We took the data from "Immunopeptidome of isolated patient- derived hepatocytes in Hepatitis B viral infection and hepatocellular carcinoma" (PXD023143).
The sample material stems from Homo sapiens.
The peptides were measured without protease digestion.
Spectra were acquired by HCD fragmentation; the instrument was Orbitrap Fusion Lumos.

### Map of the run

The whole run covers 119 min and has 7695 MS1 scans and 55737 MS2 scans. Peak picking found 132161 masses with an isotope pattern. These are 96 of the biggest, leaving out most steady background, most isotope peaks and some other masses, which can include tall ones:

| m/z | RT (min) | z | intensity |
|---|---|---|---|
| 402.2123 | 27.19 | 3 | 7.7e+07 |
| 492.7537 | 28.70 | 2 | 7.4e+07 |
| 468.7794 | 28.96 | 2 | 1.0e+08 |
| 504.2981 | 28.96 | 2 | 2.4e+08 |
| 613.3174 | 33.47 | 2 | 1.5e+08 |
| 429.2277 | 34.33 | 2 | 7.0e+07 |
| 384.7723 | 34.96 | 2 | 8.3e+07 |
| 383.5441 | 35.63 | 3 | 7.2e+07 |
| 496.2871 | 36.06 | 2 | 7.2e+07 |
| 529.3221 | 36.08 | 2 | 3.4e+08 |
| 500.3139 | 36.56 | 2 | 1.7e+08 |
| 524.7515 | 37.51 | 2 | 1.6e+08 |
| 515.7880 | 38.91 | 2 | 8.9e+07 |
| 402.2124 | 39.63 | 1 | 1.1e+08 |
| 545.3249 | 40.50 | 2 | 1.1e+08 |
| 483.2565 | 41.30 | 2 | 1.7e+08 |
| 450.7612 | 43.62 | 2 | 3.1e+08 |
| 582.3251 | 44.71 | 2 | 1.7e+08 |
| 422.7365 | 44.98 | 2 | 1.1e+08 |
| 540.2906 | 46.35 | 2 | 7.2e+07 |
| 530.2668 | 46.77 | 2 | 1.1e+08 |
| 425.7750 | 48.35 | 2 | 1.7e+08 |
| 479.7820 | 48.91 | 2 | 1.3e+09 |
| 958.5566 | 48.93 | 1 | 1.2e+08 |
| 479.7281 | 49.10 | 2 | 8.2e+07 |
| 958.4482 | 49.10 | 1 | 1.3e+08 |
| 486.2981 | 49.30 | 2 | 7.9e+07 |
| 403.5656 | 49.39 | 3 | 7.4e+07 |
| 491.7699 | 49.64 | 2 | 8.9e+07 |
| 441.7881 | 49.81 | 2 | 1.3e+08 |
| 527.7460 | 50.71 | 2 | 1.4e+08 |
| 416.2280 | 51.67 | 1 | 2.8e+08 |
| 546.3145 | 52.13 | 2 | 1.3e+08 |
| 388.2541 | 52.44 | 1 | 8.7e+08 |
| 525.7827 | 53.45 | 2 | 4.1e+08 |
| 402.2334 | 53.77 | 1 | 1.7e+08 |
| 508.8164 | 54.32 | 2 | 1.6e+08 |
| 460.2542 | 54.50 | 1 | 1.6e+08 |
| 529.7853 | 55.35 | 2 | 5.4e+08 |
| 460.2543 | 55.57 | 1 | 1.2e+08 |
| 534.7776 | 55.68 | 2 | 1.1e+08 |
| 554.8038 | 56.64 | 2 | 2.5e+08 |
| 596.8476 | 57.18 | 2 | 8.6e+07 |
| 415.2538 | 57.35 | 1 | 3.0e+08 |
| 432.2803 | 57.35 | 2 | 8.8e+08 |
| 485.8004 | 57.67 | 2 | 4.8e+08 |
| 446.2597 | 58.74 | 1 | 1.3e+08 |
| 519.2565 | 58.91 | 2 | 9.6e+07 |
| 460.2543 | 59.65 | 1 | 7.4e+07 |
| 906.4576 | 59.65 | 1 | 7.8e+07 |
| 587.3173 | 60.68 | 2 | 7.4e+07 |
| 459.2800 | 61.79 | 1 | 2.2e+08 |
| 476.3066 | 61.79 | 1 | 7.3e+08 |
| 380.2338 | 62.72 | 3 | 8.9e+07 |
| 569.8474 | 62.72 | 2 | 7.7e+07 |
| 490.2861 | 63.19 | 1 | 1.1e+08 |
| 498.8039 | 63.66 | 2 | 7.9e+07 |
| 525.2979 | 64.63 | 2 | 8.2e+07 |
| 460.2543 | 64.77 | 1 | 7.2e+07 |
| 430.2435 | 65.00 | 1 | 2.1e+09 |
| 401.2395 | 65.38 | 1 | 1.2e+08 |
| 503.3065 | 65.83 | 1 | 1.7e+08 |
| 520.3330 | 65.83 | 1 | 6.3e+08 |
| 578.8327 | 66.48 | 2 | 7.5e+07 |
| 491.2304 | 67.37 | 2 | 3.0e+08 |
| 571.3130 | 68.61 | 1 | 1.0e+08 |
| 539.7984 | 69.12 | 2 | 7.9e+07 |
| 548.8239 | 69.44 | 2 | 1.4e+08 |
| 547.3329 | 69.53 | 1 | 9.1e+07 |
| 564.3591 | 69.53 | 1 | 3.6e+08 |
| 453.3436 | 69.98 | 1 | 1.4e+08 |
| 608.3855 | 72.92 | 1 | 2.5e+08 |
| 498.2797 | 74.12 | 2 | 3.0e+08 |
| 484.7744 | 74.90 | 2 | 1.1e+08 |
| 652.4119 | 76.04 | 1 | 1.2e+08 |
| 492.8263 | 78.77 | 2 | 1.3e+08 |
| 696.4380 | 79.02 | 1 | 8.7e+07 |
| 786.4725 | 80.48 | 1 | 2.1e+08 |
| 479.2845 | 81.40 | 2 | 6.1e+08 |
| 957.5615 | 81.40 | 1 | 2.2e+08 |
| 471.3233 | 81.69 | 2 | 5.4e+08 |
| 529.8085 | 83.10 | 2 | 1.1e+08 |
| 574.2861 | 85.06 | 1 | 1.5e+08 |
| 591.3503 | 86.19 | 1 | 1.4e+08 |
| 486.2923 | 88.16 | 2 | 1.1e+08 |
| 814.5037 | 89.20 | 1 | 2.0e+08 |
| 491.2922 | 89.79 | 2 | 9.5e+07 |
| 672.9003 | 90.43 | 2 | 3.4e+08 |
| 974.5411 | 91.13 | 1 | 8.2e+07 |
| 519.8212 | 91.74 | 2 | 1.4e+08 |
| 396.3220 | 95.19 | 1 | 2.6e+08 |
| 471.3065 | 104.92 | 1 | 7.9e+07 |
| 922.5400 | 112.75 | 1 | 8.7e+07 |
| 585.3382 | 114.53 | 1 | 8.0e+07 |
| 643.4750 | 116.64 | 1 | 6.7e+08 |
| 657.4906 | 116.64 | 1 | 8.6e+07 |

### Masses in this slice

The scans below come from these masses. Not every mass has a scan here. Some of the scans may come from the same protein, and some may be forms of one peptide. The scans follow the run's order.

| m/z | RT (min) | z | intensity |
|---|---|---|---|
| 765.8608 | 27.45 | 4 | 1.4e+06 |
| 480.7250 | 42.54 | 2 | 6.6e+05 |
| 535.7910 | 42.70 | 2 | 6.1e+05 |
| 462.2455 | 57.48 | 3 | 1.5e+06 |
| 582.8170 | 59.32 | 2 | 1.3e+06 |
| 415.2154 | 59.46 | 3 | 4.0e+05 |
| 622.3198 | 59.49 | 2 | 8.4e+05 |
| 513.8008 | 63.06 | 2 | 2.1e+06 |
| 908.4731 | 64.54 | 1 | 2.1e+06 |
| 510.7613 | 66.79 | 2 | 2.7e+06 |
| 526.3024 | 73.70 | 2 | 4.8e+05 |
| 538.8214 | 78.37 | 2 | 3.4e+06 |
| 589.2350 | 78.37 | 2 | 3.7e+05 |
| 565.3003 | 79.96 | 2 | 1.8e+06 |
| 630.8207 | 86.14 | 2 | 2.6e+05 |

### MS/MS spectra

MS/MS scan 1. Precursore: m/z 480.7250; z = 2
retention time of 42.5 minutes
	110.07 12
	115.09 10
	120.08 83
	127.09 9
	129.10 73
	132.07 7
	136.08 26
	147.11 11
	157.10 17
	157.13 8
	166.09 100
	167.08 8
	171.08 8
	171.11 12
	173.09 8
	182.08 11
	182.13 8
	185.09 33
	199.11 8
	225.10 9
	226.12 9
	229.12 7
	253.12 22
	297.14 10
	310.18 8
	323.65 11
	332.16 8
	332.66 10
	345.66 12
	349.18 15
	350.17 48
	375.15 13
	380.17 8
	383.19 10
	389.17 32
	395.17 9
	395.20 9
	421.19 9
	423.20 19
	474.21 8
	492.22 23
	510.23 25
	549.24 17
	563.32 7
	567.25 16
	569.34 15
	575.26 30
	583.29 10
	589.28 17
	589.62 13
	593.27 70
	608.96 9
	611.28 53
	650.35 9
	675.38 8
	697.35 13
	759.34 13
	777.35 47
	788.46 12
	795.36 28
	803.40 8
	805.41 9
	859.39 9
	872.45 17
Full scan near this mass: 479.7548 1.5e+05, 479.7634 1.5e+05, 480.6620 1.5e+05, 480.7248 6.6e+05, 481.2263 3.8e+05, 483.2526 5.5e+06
Leading candidate: TPSHSTPSF
Reliability: confident
Protein: Mucin-3B (MUC3B, Q9H195)
Marked peaks: y1 166.09, imm F 120.08, b6-H2O 593.27, b6 611.28, y3 350.17, b8-H2O 777.35, int(PS) 185.09, b8 795.36, b5 510.23, b5-H2O 492.22, y2 253.12, b4 423.20, int(PS-CO) 157.10, b7-H2O 2+ 345.66, a2 171.11, imm H 110.07, a6 583.29, b6-H2O 2+ 297.14, y8-H2O 2+ 421.19, a4 395.20, int(SH) 225.10, y8 859.39, b2 199.11, y3-H2O 332.16, int(PS-H2O) 167.08

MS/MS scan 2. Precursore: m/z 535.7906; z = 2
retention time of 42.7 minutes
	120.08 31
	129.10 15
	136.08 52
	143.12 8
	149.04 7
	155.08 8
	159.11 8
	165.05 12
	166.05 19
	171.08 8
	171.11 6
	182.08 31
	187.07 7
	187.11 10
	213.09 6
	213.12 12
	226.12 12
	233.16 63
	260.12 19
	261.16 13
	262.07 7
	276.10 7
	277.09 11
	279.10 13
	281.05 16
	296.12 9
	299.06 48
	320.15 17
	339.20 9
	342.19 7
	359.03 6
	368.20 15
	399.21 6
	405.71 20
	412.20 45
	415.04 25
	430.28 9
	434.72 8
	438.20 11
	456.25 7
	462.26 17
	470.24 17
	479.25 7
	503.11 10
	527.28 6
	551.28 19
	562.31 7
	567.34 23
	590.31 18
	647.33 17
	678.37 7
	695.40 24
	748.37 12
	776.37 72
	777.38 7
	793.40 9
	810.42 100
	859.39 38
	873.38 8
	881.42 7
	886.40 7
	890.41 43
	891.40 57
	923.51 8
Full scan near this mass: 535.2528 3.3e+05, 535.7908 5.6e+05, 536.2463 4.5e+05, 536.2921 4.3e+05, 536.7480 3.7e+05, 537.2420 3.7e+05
Leading candidate: FIDQHRAAL
Reliability: confident
Protein: Apoptosis-associated speck-like protein containing a CARD (PYCARD, Q9ULZ3)
Marked peaks: y7 810.42, a2 233.16, imm F 120.08, y6 695.40, y5 567.34, y7 2+ 405.71, b8 2+ 470.24, y8 2+ 462.26, b2 261.16, y4 430.28, y7-NH3 793.40, b7 2+ 434.72, y8 923.51, y6-NH3 678.37, b6 2+ 399.21, parent-NH3 2+ 527.28
Probably mixed in: GQRTFGENY (2+, m/z 536.25): y1 182.08, y2 296.12, b3 342.19, b5 590.31, b6 647.33, b7 776.37, y7 886.40, b8 890.41

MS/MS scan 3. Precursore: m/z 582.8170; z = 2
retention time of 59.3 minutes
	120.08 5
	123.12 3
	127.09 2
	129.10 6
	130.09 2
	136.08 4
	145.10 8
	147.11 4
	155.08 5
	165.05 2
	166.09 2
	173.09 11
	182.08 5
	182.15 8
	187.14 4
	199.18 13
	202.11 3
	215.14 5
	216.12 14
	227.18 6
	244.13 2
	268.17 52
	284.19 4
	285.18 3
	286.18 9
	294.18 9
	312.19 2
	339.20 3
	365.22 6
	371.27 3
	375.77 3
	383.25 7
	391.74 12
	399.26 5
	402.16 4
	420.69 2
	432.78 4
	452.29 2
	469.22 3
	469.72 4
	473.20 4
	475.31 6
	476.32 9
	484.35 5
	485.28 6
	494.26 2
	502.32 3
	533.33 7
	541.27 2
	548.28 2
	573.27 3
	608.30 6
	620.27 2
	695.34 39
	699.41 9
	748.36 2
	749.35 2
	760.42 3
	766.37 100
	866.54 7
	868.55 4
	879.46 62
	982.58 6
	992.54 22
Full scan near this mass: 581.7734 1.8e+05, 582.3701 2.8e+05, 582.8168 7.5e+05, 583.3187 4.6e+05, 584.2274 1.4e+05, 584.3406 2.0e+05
Leading candidate: ATLLASNEAFK
Reliability: confident
Protein: B-cell receptor-associated protein 31 (BCAP31, P51572)
Marked peaks: y7 766.37, y8 879.46, b3-H2O 268.17, y6 695.34, y9 992.54, int(LL-CO) 199.18, b2 173.09, b3 286.18, y2 294.18, a2 145.10, y5 608.30, y1-H2O 129.10, y3 365.22, int(LL) 227.18, imm F 120.08, b4 399.26, b2-H2O 155.08, int(TL) 215.14, int(ASNE) 402.16, int(TL-CO) 187.14, y1 147.11, a4 371.27, y4 494.26, y7-H2O 748.36, b5-H2O 452.29, y7-NH3 749.35, y1-NH3 130.09

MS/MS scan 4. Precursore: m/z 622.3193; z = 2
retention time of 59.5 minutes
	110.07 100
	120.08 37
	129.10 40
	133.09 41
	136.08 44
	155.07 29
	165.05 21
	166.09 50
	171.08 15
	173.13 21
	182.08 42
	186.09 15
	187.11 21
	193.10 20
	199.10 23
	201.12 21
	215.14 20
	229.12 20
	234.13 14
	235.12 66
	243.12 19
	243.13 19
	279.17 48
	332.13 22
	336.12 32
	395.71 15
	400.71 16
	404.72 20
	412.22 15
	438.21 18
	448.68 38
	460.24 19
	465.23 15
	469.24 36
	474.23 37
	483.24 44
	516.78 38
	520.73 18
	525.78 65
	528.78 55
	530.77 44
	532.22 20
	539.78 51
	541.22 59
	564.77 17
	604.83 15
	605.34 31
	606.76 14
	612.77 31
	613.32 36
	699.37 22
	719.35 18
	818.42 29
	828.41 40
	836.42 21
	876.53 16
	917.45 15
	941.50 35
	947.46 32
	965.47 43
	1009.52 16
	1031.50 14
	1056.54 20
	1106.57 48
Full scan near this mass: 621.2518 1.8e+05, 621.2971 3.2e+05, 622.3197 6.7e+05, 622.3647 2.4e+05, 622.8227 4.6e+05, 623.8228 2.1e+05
Leading candidate: HPDAKSTVELF
Reliability: confident
Protein: Serum paraoxonase/arylesterase 1 (PON1, P27169)
Marked peaks: imm H 110.07, b2 235.12, b10 2+ 539.78, y1 166.09, y2 279.17, y10 1106.57, b10-H2O 2+ 530.77, b9 2+ 483.24, b9 965.47, imm F 120.08, b9-H2O 2+ 474.23, parent-H2O 2+ 613.32, b9-H2O 947.46, b8-H2O 818.42, b3-H2O 332.13, b8 836.42, b7-H2O 719.35, y9 1009.52, int(PDAK) 412.22

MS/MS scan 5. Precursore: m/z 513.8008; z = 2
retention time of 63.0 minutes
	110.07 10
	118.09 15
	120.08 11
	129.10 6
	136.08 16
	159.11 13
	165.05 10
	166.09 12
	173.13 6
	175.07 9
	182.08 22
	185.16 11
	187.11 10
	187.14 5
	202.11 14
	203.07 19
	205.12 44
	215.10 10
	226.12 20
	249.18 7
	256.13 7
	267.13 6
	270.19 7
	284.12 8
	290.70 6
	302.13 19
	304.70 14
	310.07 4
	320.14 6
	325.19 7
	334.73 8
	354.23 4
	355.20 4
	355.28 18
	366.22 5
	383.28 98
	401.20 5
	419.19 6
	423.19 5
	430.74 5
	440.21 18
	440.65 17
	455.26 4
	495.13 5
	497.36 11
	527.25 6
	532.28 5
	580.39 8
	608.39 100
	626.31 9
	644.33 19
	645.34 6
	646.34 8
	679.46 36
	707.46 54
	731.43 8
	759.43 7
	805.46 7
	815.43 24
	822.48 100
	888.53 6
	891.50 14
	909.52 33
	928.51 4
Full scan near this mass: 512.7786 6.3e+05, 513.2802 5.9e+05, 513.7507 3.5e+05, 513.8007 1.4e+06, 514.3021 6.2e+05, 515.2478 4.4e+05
Leading candidate: RLLPQVDSV
Reliability: confident
Protein: Zinc finger CCHC domain-containing protein 2 (ZCCHC2, Q9C0B9)
Marked peaks: b7 822.48, b5 608.39, b3 383.28, b6 707.46, y2 205.12, a6 679.46, b8 909.52, int(PQ) 226.12, y3-H2O 302.13, y6 644.33, int(DS) 203.07, a3 355.28, int(PQVD) 440.21, y1 118.09, b8-H2O 891.50, b5 2+ 304.70, int(VD) 215.10, y2-H2O 187.11, y6-H2O 626.31, int(DS-CO) 175.07, a5 580.39, b2 270.19, b7-NH3 805.46, int(PQV) 325.19, y3 320.14, int(PQVDS) 527.25, y4-H2O 401.20, b8 2+ 455.26, b6 2+ 354.23

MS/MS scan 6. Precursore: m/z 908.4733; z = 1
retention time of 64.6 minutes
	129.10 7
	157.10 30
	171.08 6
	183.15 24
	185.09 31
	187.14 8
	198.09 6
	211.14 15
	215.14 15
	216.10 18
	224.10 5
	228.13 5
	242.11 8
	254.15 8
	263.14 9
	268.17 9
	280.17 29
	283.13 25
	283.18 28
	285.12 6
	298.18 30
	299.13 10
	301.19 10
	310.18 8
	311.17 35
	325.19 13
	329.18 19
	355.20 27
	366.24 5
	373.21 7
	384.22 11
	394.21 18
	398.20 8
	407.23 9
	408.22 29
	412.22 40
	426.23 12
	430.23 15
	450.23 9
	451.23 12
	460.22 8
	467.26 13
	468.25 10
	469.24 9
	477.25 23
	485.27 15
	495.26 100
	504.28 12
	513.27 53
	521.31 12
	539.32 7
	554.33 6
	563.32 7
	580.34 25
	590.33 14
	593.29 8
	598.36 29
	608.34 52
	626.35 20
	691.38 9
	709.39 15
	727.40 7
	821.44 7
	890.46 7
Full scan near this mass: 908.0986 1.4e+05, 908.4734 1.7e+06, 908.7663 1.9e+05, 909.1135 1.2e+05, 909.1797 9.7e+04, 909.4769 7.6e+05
Leading candidate: SPIGGTITY
Reliability: confident
Protein: Adhesion G protein-coupled receptor F5 (ADGRF5, Q8IZF2)
Marked peaks: b6-H2O 495.26, b6 513.27, b7-H2O 608.34, b5 412.22, b2 185.09, b3 298.18, a2 157.10, a7 598.36, b4 355.20, y2 283.13, int(PI-CO) 183.15, b7 626.35, int(IGGT) 329.18, int(GGT) 216.10, b5-H2O 394.21, b8-H2O 709.39, int(PI) 211.14, int(TI) 215.14, a6 485.27, int(PIGG) 325.19, int(PIGGT) 426.23, a5 384.22, int(PIG) 268.17, int(TI-CO) 187.14, y6-H2O 593.29, b8 727.40, int(PIGGTI) 539.32, int(GTIT) 373.21, parent-H2O 890.46, y8 821.44, int(GGT-H2O) 198.09, int(IGG) 228.13

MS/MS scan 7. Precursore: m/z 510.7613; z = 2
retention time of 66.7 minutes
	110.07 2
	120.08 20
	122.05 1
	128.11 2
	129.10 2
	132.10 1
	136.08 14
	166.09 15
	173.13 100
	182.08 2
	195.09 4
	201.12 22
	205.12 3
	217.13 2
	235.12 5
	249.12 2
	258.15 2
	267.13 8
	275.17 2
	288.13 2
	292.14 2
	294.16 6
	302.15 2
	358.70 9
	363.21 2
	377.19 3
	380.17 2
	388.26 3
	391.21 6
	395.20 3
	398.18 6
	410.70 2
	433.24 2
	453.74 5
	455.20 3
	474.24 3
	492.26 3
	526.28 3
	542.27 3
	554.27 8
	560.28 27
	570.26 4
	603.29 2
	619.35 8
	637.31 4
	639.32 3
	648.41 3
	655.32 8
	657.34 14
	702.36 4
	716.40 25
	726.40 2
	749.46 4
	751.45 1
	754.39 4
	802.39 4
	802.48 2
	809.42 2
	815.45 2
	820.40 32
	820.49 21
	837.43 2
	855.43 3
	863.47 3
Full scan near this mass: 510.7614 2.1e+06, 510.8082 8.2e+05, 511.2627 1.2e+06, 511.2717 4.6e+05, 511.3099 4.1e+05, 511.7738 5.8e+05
Leading candidate: SIYPHGVTF
Reliability: confident
Protein: Coagulation factor V (F5, P12259)
Marked peaks: a2 173.13, y7 820.40, y5 560.28, b2 201.12, imm F 120.08, y1 166.09, y6 657.34, imm Y 136.08, b6 655.32, y2 267.13, int(PHGV) 391.21, int(HGV) 294.16, int(YPH) 398.18, int(PH) 235.12, int(HG) 195.09, b7 754.39, b6-H2O 637.31, y7-H2O 802.39, int(PHGVT) 492.26, y6-H2O 639.32, int(HGVT) 395.20, b8 855.43, int(YPHG) 455.20, y5-H2O 542.27, imm H 110.07, int(GVT) 258.15, b8-H2O 837.43, a7 726.40, int(PHG) 292.14, y7 2+ 410.70, y2-H2O 249.12
Probably mixed in: TVATFILQK (2+, m/z 510.81): y2 275.17, y3 388.26, y5 648.41, y6 749.46, y7 820.49

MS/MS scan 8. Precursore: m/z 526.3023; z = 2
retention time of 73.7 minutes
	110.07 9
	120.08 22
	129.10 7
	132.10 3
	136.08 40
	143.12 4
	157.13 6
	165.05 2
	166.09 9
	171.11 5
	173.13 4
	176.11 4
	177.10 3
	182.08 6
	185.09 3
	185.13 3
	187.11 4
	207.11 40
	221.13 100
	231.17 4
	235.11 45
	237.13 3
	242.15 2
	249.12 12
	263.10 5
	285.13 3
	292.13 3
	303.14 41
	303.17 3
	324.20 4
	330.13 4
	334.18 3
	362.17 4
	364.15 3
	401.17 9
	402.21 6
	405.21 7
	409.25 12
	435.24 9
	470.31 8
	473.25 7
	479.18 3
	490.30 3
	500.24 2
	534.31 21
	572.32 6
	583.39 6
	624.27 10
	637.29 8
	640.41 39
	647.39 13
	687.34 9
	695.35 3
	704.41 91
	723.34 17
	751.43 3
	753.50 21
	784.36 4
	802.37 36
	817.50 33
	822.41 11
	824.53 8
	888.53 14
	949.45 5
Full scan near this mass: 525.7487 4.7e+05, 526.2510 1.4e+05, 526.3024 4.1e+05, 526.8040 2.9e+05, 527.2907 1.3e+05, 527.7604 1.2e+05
Leading candidate: YAIGLVM[Oxidation]RL
Reliability: confident
Protein: Very-long-chain (3R)-3-hydroxyacyl-CoA dehydratase 4 (HACD4, Q5VWC8)
Marked peaks: y6 704.41, b2 235.11, a2 207.11, imm Y 136.08, y6-CH4SO 640.41, y7 817.50, y7-CH4SO 753.50, y4 534.31, y8 888.53, y5 647.39, y7 2+ 409.25, y3 435.24, y8-CH4SO 824.53, y4-CH4SO 470.31, b4 405.21, y5-CH4SO 583.39, y5 2+ 324.20, y1 132.10, int(AIG) 242.15
Probably mixed in: TFDDVAVHF (2+, m/z 525.75): y1 166.09, b2 249.12, y2 303.14, b3 364.15, y3 402.21, y4 473.25, b4 479.18, y5 572.32, y6 687.34, y7 802.37, y8 949.45

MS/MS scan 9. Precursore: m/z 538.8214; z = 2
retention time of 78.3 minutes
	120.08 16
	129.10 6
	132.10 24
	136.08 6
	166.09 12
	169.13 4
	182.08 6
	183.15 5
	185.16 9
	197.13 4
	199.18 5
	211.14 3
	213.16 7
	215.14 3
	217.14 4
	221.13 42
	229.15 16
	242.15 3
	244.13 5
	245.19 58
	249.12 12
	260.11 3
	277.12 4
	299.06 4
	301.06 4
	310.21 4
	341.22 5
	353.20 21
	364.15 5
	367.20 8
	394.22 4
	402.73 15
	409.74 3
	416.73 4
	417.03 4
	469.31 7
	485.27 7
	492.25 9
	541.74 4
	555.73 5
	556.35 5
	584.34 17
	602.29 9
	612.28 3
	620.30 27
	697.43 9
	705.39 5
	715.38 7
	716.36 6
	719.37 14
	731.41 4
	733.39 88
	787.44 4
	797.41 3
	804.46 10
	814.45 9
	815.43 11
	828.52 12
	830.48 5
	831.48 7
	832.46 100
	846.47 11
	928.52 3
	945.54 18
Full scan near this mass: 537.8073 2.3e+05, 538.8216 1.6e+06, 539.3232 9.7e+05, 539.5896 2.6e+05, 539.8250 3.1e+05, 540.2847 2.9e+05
Leading candidate: TFDKQIVLL
Reliability: confident
Protein: Coagulation factor V (F5, P12259)
Marked peaks: b7 832.46, b6 733.39, y2 245.19, a2 221.13, b5 620.30, y1 132.10, b8 945.54, imm F 120.08, y7 828.52, b2 249.12, b7-NH3 815.43, a7 804.46, b5-H2O 602.29, b7-H2O 814.45, int(IV-CO) 185.16, b4 492.25, b6 2+ 367.20, int(IV) 213.16, int(DKQI) 485.27, b6-H2O 715.38, int(KQIV) 469.31, b6-NH3 716.36, a6 705.39, int(QIV) 341.22, b3 364.15, int(DK) 244.13, b7 2+ 416.73, int(QI) 242.15

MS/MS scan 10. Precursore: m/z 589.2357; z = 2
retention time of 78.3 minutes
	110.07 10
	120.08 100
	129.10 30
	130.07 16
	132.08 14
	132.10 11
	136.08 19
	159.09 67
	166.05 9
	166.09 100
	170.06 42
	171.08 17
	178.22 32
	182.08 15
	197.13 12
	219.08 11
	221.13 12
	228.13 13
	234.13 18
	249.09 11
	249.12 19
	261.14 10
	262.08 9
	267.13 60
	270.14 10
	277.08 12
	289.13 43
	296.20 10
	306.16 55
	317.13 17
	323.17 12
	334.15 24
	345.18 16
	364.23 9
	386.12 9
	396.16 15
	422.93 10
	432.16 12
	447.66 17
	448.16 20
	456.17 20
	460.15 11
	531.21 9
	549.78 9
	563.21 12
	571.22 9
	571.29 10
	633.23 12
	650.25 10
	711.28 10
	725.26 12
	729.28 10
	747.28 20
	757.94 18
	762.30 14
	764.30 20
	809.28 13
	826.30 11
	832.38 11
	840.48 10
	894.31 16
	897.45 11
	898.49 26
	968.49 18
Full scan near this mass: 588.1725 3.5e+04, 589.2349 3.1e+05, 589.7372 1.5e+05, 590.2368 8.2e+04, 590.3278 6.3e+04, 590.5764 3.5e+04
Leading candidate: WFDNSNM[Oxidation]TF
Reliability: confident
Protein: CD302 antigen (CD302, Q8IX05)
Marked peaks: y1 166.09, imm F 120.08, imm W 159.09, y2 267.13, a2 306.16, b2 334.15, b6-NH3 747.28, b6 764.30, y2-H2O 249.12, b7-NH3 894.31, y3-H2O 396.16, b5-NH3 633.23, int(M[Oxidation]T) 249.09, y7-H2O 826.30, y6 729.28, y6-H2O 711.28, b5 650.25, int(NM[Oxidation]) 262.08

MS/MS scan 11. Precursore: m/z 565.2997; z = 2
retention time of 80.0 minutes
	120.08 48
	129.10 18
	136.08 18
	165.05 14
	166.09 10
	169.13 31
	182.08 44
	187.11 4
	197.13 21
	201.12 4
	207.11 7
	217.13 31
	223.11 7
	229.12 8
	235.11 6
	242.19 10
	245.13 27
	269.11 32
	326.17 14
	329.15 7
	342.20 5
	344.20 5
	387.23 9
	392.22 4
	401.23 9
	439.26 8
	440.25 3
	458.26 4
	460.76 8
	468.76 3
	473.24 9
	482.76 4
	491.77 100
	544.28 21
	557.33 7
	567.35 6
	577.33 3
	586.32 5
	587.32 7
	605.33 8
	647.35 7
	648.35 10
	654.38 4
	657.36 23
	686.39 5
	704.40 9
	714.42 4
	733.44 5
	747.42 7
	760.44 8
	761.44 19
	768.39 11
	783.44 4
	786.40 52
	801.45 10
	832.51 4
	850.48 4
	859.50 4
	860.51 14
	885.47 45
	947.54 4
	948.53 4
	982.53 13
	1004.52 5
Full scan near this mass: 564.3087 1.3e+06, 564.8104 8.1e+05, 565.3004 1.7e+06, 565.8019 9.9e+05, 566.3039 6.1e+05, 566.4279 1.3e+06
Leading candidate: FPVEIKSFY
Reliability: confident
Protein: Asparagine--tRNA ligase, cytoplasmic (NARS1, O43776)
Marked peaks: y8 2+ 491.77, y6 786.40, imm F 120.08, y7 885.47, y1 182.08, int(PV-CO) 169.13, a2 217.13, b2 245.13, y5 657.36, y4 544.28, int(PV) 197.13, imm Y 136.08, int(PVE) 326.17, y8 982.53, y6-H2O 768.39, int(IK) 242.19, b7 801.45, b7 2+ 401.23, b4 473.24, int(VE) 229.12, int(PVEI) 439.26, y2 329.15, int(SF-CO) 207.11, int(SF) 235.11, int(PVEIK) 567.35, b5 586.32, int(VEI) 342.20, b3 344.20, int(PVEIKS) 654.38, int(EIKS) 458.26, b6 714.42, b7-H2O 783.44, b8 948.53, b7-H2O 2+ 392.22, y8-H2O 2+ 482.76, int(VE-CO) 201.12

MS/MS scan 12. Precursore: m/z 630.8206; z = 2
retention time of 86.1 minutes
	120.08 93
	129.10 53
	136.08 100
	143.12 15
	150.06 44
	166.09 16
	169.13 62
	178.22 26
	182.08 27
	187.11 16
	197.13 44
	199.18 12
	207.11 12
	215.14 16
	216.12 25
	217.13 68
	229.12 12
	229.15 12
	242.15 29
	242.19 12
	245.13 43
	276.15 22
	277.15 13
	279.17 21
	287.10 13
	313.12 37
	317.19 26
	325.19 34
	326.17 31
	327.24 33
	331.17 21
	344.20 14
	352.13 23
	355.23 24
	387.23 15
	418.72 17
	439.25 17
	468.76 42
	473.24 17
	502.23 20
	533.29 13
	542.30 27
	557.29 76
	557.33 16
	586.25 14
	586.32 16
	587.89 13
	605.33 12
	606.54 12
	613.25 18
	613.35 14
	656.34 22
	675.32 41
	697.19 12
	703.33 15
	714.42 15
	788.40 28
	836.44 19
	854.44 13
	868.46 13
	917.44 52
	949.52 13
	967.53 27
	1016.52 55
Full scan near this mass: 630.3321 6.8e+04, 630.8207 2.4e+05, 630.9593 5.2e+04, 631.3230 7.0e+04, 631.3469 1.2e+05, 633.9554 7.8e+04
Relative to scan 11, the neutral mass is about 131.04 Da heavier. The peaks in common include that scan's b2, b3, b4, b5 and b6. Shifted by that mass: that scan's y1 to 313.12 (y2 here), y4 to 675.32 (y5 here), y5 to 788.40 (y6 here), y6 to 917.44 (y7 here), y7 to 1016.52 (y8 here).
Leading candidate: FPVEIKSFYM
Reliability: confident
Protein: Asparagine--tRNA ligase, cytoplasmic (NARS1, O43776)
Marked peaks: imm Y 136.08, imm F 120.08, y9 2+ 557.29, a2 217.13, int(PV-CO) 169.13, y8 1016.52, y7 917.44, y1 150.06, int(PV) 197.13, b2 245.13, y5 675.32, y2 313.12, int(PVE) 326.17, y6 788.40, int(PVEI) 439.25, b4 473.24, b5 586.32, b6 714.42, b3 344.20, int(IK) 242.19, int(VE) 229.12

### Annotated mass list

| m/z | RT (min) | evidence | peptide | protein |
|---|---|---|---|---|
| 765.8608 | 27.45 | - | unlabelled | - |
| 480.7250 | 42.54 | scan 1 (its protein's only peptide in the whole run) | TPSHSTPSF | MUC3B (rests on one peptide) |
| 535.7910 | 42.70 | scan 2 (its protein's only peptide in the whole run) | FIDQHRAAL | PYCARD (rests on one peptide) |
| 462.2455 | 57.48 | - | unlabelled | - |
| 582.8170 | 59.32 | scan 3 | ATLLASNEAFK | BCAP31 |
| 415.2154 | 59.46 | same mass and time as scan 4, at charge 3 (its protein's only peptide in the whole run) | HPDAKSTVELF | PON1 (rests on one peptide) |
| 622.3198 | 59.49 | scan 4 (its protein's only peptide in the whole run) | HPDAKSTVELF | PON1 (rests on one peptide) |
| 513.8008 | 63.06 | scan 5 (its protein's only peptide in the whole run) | RLLPQVDSV | ZCCHC2 (rests on one peptide) |
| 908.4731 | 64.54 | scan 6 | SPIGGTITY | ADGRF5 |
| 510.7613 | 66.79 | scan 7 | SIYPHGVTF | F5 |
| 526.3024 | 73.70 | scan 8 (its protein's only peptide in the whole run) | YAIGLVM[Oxidation]RL | HACD4 (rests on one peptide) |
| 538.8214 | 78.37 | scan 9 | TFDKQIVLL | F5 |
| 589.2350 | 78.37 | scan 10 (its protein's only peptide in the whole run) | WFDNSNM[Oxidation]TF | CD302 (rests on one peptide) |
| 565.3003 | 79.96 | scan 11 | FPVEIKSFY | NARS1 |
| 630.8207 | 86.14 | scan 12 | FPVEIKSFYM | NARS1 |

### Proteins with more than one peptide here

- Scans 7 and 9: 2 peptides of Coagulation factor V (F5, P12259). These scans cover residues 206-214 and 444-452 of its 2224 residues.
- Scans 11 and 12: 2 peptides of Asparagine--tRNA ligase, cytoplasmic (NARS1, O43776). These scans cover residues 440-449 of its 548 residues.